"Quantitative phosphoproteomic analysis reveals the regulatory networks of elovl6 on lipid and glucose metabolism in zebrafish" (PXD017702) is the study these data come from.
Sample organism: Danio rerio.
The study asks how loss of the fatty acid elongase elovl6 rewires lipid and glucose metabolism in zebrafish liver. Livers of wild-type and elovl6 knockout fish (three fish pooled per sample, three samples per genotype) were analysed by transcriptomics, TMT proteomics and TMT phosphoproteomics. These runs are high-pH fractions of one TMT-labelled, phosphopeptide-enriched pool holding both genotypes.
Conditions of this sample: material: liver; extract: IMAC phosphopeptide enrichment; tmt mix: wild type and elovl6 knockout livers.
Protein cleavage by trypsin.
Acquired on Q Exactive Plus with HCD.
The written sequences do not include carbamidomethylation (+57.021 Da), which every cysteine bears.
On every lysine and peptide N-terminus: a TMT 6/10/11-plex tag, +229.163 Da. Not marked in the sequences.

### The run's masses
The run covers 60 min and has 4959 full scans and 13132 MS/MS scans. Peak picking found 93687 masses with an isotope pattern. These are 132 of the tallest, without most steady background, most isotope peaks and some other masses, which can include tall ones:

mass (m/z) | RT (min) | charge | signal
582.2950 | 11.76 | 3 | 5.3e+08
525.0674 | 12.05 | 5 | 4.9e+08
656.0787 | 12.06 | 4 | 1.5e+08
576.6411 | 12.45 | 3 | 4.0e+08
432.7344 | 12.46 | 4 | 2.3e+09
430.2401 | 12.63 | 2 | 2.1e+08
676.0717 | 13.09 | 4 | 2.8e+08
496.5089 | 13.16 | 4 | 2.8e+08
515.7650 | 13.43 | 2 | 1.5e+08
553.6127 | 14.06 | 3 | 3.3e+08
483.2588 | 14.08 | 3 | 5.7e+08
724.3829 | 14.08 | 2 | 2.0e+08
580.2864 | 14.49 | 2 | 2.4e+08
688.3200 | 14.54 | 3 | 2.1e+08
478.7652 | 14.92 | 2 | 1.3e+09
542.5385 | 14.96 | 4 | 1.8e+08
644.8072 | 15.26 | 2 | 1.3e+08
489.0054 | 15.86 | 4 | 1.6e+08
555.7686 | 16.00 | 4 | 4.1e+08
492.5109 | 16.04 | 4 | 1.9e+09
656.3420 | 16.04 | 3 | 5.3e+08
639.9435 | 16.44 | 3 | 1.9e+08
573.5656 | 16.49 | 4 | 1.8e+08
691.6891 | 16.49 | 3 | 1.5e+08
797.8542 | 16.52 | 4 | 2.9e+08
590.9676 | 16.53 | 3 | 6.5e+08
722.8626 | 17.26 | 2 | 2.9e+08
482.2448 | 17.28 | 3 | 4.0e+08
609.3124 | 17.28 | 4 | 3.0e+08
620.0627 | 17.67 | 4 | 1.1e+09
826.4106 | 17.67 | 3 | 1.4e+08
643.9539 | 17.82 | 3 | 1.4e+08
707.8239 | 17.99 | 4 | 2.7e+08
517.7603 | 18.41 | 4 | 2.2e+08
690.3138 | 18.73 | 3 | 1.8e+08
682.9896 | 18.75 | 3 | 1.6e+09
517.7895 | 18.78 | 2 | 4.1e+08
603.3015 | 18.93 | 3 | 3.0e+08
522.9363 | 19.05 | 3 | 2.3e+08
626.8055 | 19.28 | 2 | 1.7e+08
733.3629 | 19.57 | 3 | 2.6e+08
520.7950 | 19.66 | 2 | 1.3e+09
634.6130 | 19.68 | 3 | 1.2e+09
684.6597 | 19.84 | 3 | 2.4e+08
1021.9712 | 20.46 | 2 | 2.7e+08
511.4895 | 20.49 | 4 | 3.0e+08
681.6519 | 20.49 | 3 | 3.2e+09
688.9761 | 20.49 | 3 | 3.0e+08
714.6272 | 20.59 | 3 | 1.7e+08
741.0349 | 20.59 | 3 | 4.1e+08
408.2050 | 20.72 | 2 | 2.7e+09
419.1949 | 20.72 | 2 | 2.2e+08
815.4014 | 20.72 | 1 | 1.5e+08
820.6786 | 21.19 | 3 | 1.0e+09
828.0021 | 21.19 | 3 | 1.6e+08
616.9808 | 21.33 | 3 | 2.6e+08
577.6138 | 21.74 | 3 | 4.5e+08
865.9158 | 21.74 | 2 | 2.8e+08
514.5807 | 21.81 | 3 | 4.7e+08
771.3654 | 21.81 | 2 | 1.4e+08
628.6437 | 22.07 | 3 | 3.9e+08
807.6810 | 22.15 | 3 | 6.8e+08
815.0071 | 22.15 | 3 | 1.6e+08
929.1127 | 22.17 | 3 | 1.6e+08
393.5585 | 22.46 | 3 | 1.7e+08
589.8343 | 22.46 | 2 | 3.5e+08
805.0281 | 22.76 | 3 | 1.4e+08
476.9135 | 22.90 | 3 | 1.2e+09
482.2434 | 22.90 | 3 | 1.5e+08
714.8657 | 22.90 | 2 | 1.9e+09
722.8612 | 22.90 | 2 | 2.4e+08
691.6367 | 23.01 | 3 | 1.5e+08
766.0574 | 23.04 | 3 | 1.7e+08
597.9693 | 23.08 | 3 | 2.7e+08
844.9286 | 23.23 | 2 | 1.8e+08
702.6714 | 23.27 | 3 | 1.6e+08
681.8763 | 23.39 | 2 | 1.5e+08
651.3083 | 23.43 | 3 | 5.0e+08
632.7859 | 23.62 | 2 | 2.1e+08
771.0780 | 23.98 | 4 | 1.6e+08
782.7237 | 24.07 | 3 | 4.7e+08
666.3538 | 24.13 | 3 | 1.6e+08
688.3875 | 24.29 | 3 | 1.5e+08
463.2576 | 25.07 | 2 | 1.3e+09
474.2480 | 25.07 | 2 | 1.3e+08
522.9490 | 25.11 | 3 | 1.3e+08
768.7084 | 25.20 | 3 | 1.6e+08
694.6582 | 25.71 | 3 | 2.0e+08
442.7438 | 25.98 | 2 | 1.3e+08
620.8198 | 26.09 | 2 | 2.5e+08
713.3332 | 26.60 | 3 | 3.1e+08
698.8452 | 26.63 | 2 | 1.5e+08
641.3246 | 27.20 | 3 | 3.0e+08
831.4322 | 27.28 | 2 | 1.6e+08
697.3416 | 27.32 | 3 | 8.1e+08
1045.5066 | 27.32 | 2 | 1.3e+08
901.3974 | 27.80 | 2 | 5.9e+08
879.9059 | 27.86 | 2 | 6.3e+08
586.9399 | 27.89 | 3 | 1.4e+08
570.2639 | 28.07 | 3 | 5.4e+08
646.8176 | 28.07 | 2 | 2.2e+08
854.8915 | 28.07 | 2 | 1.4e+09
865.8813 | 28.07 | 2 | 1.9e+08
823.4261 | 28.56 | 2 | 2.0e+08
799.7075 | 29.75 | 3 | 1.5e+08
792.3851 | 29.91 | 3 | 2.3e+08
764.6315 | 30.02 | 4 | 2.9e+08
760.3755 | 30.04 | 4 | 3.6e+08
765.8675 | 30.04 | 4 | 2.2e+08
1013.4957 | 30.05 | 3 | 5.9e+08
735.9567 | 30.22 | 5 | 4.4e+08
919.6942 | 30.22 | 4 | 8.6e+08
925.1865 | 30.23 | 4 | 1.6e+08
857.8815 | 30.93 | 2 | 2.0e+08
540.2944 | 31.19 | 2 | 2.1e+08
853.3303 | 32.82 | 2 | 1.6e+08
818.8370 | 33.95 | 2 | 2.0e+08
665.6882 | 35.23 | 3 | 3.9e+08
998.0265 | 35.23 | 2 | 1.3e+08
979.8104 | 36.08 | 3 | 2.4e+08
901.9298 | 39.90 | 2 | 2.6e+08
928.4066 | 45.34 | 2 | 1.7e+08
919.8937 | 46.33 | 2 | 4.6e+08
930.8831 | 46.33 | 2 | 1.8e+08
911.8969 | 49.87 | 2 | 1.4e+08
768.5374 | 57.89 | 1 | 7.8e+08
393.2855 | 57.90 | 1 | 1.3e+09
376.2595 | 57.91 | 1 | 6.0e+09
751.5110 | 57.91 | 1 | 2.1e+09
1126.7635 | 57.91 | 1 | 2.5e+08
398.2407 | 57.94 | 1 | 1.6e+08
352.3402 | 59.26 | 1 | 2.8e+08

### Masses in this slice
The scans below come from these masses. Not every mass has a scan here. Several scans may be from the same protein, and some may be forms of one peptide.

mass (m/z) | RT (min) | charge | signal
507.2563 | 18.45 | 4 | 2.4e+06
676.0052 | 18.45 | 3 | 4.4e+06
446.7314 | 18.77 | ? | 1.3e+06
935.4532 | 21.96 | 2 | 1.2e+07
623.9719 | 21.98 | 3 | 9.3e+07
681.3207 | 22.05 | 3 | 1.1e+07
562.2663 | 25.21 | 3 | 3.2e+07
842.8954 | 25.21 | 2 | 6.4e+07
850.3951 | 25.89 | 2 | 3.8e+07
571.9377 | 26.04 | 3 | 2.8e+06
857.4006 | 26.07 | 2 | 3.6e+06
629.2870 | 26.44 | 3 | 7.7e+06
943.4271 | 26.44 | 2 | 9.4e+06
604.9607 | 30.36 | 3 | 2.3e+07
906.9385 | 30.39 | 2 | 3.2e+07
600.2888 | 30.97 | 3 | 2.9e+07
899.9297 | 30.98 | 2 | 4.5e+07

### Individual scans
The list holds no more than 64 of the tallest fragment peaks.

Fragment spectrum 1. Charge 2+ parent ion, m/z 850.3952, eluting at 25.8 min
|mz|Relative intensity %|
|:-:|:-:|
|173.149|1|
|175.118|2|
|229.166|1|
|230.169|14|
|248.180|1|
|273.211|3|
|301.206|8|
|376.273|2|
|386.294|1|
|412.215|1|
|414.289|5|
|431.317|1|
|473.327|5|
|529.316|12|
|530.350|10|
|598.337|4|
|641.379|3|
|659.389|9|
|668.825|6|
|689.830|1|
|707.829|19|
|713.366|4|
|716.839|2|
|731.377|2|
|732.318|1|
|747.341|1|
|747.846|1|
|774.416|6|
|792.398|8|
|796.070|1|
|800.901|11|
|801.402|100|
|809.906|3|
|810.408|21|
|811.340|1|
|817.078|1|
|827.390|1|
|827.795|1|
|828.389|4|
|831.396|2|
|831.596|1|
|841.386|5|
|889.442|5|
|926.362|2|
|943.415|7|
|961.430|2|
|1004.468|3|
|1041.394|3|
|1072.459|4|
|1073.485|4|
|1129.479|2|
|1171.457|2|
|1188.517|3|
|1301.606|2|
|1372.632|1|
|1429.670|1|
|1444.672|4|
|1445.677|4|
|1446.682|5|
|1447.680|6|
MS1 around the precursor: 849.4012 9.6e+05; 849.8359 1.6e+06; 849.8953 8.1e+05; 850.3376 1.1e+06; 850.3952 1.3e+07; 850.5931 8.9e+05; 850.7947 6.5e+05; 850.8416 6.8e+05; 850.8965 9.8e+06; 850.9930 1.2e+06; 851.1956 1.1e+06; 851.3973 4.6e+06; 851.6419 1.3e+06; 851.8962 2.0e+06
Annotation: 376.273 -> y1 +K, 473.327 -> y2 +P, 530.350 -> y3 +G, 659.389 -> y4 +E, 774.416 -> y5 +D, 889.442 -> y6 +D, 811.340 -> b5, 926.362 -> b6 +D, 1041.394 -> b7 +D, 641.379 -> y4-H2O, 713.366 -> b5-H3PO4, 828.389 -> b6-H3PO4, 943.415 -> b7-H3PO4, 1072.459 -> b8-H3PO4, 1129.479 -> b9-H3PO4, 801.402 -> precursor-H3PO4^2, 841.386 -> precursor-H2O^2, 230.169 -> tag ion
Matches:
1) LGS[Phospho]DEDDEGPK, 0.60
2) LGS[Phospho]DDEDEGPK, 0.15
3) anything else, 0.25
The peaks leave doubt about the order of one residue pair.

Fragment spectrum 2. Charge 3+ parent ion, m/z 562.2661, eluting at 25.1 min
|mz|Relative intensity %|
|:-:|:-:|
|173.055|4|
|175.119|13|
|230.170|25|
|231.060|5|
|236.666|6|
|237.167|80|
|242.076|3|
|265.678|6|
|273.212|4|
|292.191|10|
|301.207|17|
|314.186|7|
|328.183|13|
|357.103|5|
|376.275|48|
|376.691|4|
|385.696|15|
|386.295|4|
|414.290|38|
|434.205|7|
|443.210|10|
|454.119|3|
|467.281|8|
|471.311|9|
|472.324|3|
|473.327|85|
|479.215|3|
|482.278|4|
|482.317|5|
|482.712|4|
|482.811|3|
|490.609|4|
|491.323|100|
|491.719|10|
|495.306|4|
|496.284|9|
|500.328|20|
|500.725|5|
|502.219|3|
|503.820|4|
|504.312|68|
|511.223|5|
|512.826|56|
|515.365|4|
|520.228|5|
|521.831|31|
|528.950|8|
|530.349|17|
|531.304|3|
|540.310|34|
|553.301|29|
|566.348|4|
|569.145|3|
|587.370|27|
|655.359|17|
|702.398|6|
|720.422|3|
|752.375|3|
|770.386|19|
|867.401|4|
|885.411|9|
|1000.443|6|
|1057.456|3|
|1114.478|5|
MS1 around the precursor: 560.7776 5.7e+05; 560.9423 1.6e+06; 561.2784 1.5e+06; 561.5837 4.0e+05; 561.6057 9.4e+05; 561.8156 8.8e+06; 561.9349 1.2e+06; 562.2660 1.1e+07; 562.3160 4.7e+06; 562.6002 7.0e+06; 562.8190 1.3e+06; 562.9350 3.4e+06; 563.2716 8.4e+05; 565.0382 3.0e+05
Annotation: 376.275 -> y1 +K, 473.327 -> y2 +P, 237.167 -> y2^2, 530.349 -> y3 +G, 265.678 -> y3^2, 587.370 -> y4 +G, 702.398 -> y5 +D, 301.207 -> b1 +A, 414.290 -> b2 +L, 471.311 -> b3 +G, 655.359 -> b5-H3PO4, 770.386 -> b6-H3PO4, 885.411 -> b7-H3PO4, 1000.443 -> b8-H3PO4, 1057.456 -> b9-H3PO4, 1114.478 -> b10-H3PO4, 273.212 -> a1, 386.295 -> a2, 173.055 -> internal DG, 231.060 -> internal DD, 230.170 -> tag ion
Matches:
1) ALGS[Phospho]DDDDGGPK, 0.99

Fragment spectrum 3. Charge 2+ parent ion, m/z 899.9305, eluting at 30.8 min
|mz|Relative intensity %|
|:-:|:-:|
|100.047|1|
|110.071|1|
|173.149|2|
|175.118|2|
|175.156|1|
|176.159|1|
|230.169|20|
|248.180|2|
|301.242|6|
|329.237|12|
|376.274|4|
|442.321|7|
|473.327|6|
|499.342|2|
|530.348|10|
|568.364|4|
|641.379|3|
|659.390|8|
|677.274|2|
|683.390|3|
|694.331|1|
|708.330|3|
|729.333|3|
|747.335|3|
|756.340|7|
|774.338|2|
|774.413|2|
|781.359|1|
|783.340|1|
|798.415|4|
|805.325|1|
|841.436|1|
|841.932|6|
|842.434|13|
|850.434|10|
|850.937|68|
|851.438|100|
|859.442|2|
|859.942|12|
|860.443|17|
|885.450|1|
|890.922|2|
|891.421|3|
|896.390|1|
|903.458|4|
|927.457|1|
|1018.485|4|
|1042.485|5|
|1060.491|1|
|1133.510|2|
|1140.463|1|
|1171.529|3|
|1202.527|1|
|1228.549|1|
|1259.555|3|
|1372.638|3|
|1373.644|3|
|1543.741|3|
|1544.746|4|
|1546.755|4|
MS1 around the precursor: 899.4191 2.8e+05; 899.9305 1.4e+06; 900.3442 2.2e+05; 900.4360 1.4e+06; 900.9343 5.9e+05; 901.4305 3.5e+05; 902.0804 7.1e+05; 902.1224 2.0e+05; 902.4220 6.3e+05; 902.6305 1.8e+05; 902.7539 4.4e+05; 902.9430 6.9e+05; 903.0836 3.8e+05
Annotation: 376.274 -> y1 +K, 473.327 -> y2 +P, 530.348 -> y3 +G, 659.390 -> y4 +E, 774.413 -> y5 +D, 903.458 -> y6 +E, 1018.485 -> y7 +D, 1133.510 -> y8 +D, 329.237 -> b1 +V, 442.321 -> b2 +L, 499.342 -> b3 +G, 781.359 -> b5 +S[Phospho]D, 896.390 -> b6 +D, 1140.463 -> b8 +ED, 641.379 -> y4-H2O, 885.450 -> y6-H2O, 1202.527 -> y9-H3PO4, 1259.555 -> y10-H3PO4, 1372.638 -> y11-H3PO4, 568.364 -> b4-H3PO4, 683.390 -> b5-H3PO4, 798.415 -> b6-H3PO4, 927.457 -> b7-H3PO4, 1042.485 -> b8-H3PO4, 1171.529 -> b9-H3PO4, 1228.549 -> b10-H3PO4, 301.242 -> a1, 850.937 -> precursor-H3PO4^2, 890.922 -> precursor-H2O^2, 230.169 -> tag ion, 851.438 -> precursor-H3PO4^2 iso1, 891.421 -> precursor-H2O^2 iso1, 1373.644 -> y11-H3PO4 iso1
Matches:
1) VLGS[Phospho]DDEDEGPK, 0.99

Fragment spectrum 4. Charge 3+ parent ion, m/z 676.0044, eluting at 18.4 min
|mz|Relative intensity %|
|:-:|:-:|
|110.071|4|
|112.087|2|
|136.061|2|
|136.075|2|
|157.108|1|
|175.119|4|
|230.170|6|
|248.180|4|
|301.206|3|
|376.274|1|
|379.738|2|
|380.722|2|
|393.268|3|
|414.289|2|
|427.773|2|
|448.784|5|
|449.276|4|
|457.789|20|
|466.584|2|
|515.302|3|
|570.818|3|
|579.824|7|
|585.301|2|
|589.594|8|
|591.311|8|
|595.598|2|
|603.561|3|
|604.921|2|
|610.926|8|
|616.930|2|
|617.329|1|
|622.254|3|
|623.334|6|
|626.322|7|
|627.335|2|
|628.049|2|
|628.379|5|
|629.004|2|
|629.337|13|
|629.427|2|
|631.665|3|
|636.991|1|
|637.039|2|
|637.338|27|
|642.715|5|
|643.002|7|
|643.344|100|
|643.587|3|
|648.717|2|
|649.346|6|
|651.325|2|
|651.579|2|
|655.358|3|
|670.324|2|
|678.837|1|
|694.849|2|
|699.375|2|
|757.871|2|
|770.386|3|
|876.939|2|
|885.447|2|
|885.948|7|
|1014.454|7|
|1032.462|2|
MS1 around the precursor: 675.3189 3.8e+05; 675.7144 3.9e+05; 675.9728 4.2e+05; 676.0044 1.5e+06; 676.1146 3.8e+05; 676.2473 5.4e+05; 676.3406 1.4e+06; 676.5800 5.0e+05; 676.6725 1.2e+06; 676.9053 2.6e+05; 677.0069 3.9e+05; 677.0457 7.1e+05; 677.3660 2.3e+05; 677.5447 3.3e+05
Annotation: 175.119 -> y1 +R, 629.427 -> y3 +PK, 393.268 -> y4^2 +R, 457.789 -> y5^2 +E, 515.302 -> y6^2 +D, 579.824 -> y7^2 +E, 637.338 -> y8^2 +D, 694.849 -> y9^2 +D, 301.206 -> b1 +A, 414.289 -> b2 +L, 157.108 -> y1-H2O, 448.784 -> y5-H2O^2, 449.276 -> y5-NH3^2, 570.818 -> y7-H2O^2, 757.871 -> y11-H3PO4^2, 655.358 -> b5-H3PO4, 770.386 -> b6-H3PO4, 1014.454 -> b8-H3PO4, 643.344 -> precursor-H3PO4^3, 670.324 -> precursor-NH3^3, 112.087 -> R-NH3 immonium, 230.170 -> tag ion
Matches:
1) ALGS[Phospho]DDEDERPKR, 0.99

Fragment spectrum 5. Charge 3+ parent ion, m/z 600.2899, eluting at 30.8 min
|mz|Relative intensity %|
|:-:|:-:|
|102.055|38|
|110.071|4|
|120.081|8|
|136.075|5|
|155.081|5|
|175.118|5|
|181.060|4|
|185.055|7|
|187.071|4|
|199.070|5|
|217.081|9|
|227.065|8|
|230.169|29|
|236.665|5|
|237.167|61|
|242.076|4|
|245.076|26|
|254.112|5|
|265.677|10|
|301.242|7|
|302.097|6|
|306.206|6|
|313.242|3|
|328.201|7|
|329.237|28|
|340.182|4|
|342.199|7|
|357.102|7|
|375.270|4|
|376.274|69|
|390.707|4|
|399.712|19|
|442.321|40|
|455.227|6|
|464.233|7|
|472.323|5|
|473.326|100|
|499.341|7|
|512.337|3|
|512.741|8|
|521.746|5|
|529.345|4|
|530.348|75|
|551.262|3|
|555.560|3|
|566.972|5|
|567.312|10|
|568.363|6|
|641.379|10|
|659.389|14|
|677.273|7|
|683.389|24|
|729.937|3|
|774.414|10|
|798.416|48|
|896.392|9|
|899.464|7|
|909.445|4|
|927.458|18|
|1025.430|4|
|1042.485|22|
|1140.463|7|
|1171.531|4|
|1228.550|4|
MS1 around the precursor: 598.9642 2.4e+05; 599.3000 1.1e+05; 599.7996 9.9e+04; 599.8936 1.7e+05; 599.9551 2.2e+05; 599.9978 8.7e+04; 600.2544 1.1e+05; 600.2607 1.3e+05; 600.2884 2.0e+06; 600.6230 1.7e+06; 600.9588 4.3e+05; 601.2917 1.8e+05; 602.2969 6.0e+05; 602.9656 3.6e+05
The same neutral mass as scan 3, at another charge and at about the same time. Recurring here: that scan's b3, b6, b8, y1, y2, y3, y4 and y5.
Annotation: 376.274 -> y1 +K, 473.326 -> y2 +P, 237.167 -> y2^2, 530.348 -> y3 +G, 265.677 -> y3^2, 659.389 -> y4 +E, 774.414 -> y5 +D, 329.237 -> b1 +V, 442.321 -> b2 +L, 499.341 -> b3 +G, 896.392 -> b6 +S[Phospho]DD, 1025.430 -> b7 +E, 1140.463 -> b8 +D, 512.337 -> y3-H2O, 641.379 -> y4-H2O, 568.363 -> b4-H3PO4, 683.389 -> b5-H3PO4, 798.416 -> b6-H3PO4, 927.458 -> b7-H3PO4, 1042.485 -> b8-H3PO4, 1171.531 -> b9-H3PO4, 1228.550 -> b10-H3PO4, 301.242 -> a1, 155.081 -> internal GP, 187.071 -> internal EG, 217.081 -> internal DE-CO, 227.065 -> internal DE-H2O, 245.076 -> internal DE, 302.097 -> internal DEG, 102.055 -> E immonium, 230.169 -> tag ion
Matches:
1) VLGS[Phospho]DDEDEGPK, 0.99

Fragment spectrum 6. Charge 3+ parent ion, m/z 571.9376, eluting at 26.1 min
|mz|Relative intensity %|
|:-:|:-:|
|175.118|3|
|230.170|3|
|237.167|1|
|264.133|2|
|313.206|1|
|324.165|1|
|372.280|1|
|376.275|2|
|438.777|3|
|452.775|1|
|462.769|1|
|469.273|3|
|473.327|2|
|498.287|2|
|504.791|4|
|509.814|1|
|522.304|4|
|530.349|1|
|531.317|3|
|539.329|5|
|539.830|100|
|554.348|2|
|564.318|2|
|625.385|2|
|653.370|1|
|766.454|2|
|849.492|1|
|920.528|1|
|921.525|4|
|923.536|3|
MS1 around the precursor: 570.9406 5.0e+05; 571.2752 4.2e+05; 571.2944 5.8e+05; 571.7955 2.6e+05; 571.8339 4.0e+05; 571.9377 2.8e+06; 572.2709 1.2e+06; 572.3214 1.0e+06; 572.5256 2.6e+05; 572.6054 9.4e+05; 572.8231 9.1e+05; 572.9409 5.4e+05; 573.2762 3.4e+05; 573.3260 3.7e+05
Annotation: 376.275 -> y1 +K, 473.327 -> y2 +P, 237.167 -> y2^2, 530.349 -> y3 +G, 230.170 -> tag ion
Matches:
1) ALDS[Phospho]DEDEGPK, 0.90

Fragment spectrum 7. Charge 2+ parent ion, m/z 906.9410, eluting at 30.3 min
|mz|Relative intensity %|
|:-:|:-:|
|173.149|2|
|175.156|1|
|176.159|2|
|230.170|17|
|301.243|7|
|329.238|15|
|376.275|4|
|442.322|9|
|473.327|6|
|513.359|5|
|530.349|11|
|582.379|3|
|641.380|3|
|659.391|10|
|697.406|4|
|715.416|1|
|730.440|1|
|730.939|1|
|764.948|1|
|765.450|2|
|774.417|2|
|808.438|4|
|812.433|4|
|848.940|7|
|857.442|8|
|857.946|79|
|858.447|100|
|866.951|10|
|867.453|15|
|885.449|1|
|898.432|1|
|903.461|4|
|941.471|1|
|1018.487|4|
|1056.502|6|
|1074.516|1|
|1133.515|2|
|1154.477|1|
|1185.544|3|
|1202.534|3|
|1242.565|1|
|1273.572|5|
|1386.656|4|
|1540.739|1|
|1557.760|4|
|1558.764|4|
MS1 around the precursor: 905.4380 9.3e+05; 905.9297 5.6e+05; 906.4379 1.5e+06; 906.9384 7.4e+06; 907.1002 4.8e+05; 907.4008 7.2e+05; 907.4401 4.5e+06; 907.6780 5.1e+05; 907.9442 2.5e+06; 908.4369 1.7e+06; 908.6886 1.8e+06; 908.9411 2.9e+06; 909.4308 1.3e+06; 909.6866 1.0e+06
Annotation: 376.275 -> y1 +K, 473.327 -> y2 +P, 530.349 -> y3 +G, 659.391 -> y4 +E, 774.417 -> y5 +D, 903.461 -> y6 +E, 1018.487 -> y7 +D, 1133.515 -> y8 +D, 329.238 -> b1 +V, 442.322 -> b2 +L, 513.359 -> b3 +A, 1154.477 -> b8, 641.380 -> y4-H2O, 885.449 -> y6-H2O, 1202.534 -> y9-H3PO4, 1273.572 -> y10-H3PO4, 1386.656 -> y11-H3PO4, 582.379 -> b4-H3PO4, 697.406 -> b5-H3PO4, 812.433 -> b6-H3PO4, 941.471 -> b7-H3PO4, 1056.502 -> b8-H3PO4, 1185.544 -> b9-H3PO4, 1242.565 -> b10-H3PO4, 301.243 -> a1, 857.946 -> precursor-H3PO4^2, 230.170 -> tag ion, 858.447 -> precursor-H3PO4^2 iso1
Matches:
1) VLAS[Phospho]DDEDEGPK, 0.99

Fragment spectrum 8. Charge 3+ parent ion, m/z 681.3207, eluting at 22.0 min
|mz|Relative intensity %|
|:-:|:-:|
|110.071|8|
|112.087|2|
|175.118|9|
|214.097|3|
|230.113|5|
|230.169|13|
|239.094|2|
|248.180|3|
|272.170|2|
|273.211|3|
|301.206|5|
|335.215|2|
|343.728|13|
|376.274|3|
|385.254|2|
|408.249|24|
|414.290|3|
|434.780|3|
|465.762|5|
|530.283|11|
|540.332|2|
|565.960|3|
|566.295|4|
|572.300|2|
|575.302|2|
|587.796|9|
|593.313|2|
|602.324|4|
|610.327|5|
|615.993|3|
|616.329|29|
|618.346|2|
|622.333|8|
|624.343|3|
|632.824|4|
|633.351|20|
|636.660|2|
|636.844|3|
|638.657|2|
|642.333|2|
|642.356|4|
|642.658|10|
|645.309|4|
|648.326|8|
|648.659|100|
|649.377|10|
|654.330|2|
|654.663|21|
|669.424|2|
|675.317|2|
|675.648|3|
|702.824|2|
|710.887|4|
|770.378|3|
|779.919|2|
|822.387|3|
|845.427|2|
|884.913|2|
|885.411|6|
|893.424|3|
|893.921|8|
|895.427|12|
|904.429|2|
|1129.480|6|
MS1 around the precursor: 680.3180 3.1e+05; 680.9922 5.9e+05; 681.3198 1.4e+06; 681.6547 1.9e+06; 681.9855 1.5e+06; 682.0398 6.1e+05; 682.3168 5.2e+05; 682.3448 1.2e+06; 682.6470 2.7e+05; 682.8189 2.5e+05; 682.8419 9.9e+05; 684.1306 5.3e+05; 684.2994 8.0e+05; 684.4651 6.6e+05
Annotation: 175.118 -> y1 +R, 343.728 -> y4^2 +GPK, 408.249 -> y5^2 +E, 465.762 -> y6^2 +D, 530.283 -> y7^2 +E, 587.796 -> y8^2 +D, 645.309 -> y9^2 +D, 702.824 -> y10^2 +D, 301.206 -> b1 +A, 414.290 -> b2 +L, 669.424 -> y4-NH3, 335.215 -> y4-NH3^2, 822.387 -> y13-H3PO4^2, 540.332 -> b4-H3PO4, 770.378 -> b6-H3PO4, 885.411 -> b7-H3PO4, 1129.480 -> b9-H3PO4, 273.211 -> a1, 648.659 -> precursor-H3PO4^3, 675.317 -> precursor-H2O^3, 675.648 -> precursor-NH3^3, 112.087 -> R-NH3 immonium, 230.169 -> tag ion
Matches:
1) ALGS[Phospho]DDDEDEGPKR, 0.99

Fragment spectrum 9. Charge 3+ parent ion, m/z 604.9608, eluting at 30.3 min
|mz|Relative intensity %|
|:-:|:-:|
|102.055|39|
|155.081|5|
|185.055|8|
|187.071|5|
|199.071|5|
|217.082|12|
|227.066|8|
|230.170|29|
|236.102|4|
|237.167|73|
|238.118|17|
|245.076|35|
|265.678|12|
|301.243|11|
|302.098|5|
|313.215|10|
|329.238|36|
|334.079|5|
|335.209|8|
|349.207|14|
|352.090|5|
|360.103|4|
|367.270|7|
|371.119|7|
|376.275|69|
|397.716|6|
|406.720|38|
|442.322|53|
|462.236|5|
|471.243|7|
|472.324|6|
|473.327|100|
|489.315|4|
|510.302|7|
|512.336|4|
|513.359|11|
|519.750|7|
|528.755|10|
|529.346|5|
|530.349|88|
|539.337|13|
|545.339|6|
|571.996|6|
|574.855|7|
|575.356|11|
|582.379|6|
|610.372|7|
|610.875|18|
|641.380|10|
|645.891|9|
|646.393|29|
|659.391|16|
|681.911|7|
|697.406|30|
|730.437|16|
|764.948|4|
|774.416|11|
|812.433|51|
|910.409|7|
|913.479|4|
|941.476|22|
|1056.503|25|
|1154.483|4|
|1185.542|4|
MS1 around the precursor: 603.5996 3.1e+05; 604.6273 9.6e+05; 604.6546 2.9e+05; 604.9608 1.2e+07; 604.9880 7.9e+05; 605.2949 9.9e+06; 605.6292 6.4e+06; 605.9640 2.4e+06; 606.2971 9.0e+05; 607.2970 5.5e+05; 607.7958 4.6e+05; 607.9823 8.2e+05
The same neutral mass as scan 7, at another charge and at about the same time. Shared peaks include scan 7's b2, b3, b8, y1, y2, y3, y4 and y5.
Annotation: 376.275 -> y1 +K, 473.327 -> y2 +P, 237.167 -> y2^2, 530.349 -> y3 +G, 265.678 -> y3^2, 659.391 -> y4 +E, 774.416 -> y5 +D, 329.238 -> b1 +V, 442.322 -> b2 +L, 513.359 -> b3 +A, 910.409 -> b6 +S[Phospho]DD, 1154.483 -> b8 +ED, 512.336 -> y3-H2O, 641.380 -> y4-H2O, 582.379 -> b4-H3PO4, 697.406 -> b5-H3PO4, 812.433 -> b6-H3PO4, 941.476 -> b7-H3PO4, 1056.503 -> b8-H3PO4, 1185.542 -> b9-H3PO4, 301.243 -> a1, 155.081 -> internal GP, 187.071 -> internal EG, 217.082 -> internal DE-CO, 227.066 -> internal DE-H2O, 245.076 -> internal DE, 302.098 -> internal DEG, 360.103 -> internal DDE, 102.055 -> E immonium, 230.170 -> tag ion
Matches:
1) VLAS[Phospho]DDEDEGPK, 0.99

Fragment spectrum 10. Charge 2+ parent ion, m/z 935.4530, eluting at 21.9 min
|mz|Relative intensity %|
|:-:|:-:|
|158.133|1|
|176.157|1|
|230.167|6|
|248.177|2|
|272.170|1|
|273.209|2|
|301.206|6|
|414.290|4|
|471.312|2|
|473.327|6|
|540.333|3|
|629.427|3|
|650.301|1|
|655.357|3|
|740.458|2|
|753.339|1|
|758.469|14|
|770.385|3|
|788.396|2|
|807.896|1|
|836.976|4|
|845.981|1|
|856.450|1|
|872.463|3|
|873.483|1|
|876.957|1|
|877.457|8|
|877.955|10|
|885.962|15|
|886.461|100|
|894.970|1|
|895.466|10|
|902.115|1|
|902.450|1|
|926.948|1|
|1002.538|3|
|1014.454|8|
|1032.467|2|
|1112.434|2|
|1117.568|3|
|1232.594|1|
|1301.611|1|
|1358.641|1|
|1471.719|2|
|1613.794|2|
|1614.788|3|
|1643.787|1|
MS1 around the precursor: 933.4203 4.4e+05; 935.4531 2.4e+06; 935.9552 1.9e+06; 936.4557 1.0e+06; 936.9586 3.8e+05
Compared with scan 4, this peptide measures about 156.10 Da lighter. Recurring here: that scan's b1 and b2. Shifted by that mass: that scan's y3 to 473.327 (y2 here).
Annotation: 473.327 -> y2 +PK, 629.427 -> y3 +R, 758.469 -> y4 +E, 1002.538 -> y6 +ED, 1117.568 -> y7 +D, 1232.594 -> y8 +D, 301.206 -> b1 +A, 414.290 -> b2 +L, 471.312 -> b3 +G, 753.339 -> b5 +S[Phospho]D, 1112.434 -> b8 +DED, 740.458 -> y4-H2O, 1301.611 -> y9-H3PO4, 1358.641 -> y10-H3PO4, 1471.719 -> y11-H3PO4, 540.333 -> b4-H3PO4, 655.357 -> b5-H3PO4, 770.385 -> b6-H3PO4, 1014.454 -> b8-H3PO4, 650.301 -> b10-H3PO4^2, 273.209 -> a1, 886.461 -> precursor-H3PO4^2
Matches:
1) ALGS[Phospho]DDEDERPK, 0.99

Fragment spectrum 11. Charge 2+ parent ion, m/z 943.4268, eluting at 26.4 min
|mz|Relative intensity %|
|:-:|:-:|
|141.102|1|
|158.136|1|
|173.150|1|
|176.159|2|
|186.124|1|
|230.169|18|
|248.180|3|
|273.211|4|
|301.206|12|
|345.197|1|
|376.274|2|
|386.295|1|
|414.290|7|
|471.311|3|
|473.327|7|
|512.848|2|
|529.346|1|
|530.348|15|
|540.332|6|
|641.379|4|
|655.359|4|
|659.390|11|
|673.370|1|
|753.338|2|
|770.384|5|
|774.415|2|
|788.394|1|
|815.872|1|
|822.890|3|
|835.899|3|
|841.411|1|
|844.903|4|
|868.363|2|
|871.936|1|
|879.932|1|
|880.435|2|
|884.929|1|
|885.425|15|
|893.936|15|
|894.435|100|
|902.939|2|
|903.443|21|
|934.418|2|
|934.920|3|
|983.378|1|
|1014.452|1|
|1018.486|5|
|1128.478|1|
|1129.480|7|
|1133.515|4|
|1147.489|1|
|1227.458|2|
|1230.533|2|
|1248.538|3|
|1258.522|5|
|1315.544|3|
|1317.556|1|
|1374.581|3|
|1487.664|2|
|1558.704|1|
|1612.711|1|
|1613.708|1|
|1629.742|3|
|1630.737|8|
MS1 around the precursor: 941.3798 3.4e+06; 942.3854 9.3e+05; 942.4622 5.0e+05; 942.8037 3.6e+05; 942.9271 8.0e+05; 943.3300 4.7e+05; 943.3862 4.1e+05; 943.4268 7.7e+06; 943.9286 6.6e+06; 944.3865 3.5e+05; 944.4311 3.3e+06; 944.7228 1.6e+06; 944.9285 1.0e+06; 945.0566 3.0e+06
Annotation: 376.274 -> y1 +K, 473.327 -> y2 +P, 530.348 -> y3 +G, 659.390 -> y4 +E, 774.415 -> y5 +D, 1018.486 -> y7 +DE, 1133.515 -> y8 +D, 1248.538 -> y9 +D, 301.206 -> b1 +A, 414.290 -> b2 +L, 471.311 -> b3 +G, 753.338 -> b5 +S[Phospho]D, 868.363 -> b6 +D, 1227.458 -> b9 +DED, 641.379 -> y4-H2O, 1230.533 -> y9-H2O, 1317.556 -> y10-H3PO4, 1374.581 -> y11-H3PO4, 1487.664 -> y12-H3PO4, 540.332 -> b4-H3PO4, 655.359 -> b5-H3PO4, 770.384 -> b6-H3PO4, 1014.452 -> b8-H3PO4, 1129.480 -> b9-H3PO4, 1258.522 -> b10-H3PO4, 1315.544 -> b11-H3PO4, 273.211 -> a1, 386.295 -> a2, 894.435 -> precursor-H3PO4^2, 934.418 -> precursor-H2O^2, 230.169 -> tag ion, 934.920 -> precursor-H2O^2 iso1
Matches:
1) ALGS[Phospho]DDDEDEGPK, 0.99

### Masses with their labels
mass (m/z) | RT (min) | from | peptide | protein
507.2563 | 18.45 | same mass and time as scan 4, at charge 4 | ALGS[Phospho]DDEDERPKR | iws1
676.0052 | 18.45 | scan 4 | ALGS[Phospho]DDEDERPKR | iws1
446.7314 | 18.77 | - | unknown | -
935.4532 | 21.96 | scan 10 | ALGS[Phospho]DDEDERPK | iws1
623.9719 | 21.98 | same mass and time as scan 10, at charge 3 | ALGS[Phospho]DDEDERPK | iws1
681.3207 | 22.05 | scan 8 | ALGS[Phospho]DDDEDEGPKR | iws1
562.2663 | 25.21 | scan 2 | ALGS[Phospho]DDDDGGPK | iws1
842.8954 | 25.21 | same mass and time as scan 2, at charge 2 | ALGS[Phospho]DDDDGGPK | iws1
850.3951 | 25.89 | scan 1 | LGS[Phospho]DEDDEGPK (uncertain) | -
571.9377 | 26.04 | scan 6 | ALDS[Phospho]DEDEGPK | iws1
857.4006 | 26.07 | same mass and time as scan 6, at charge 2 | ALDS[Phospho]DEDEGPK | iws1
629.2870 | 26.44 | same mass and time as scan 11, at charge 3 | ALGS[Phospho]DDDEDEGPK | iws1
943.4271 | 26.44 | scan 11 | ALGS[Phospho]DDDEDEGPK | iws1
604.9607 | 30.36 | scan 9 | VLAS[Phospho]DDEDEGPK | iws1
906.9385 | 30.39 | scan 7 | VLAS[Phospho]DDEDEGPK | iws1
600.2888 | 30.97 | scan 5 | VLGS[Phospho]DDEDEGPK | iws1
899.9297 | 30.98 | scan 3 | VLGS[Phospho]DDEDEGPK | iws1

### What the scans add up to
- Scans 2, 3, 4, 5, 6, 7, 8, 9, 10 and 11: 8 peptides of Protein IWS1 homolog isoform X1 (iws1, A0A8M1RRH3). These scans cover residues 181-192, 195-207, 272-285, 287-298, 316-327 and 330-340 of its 824 residues.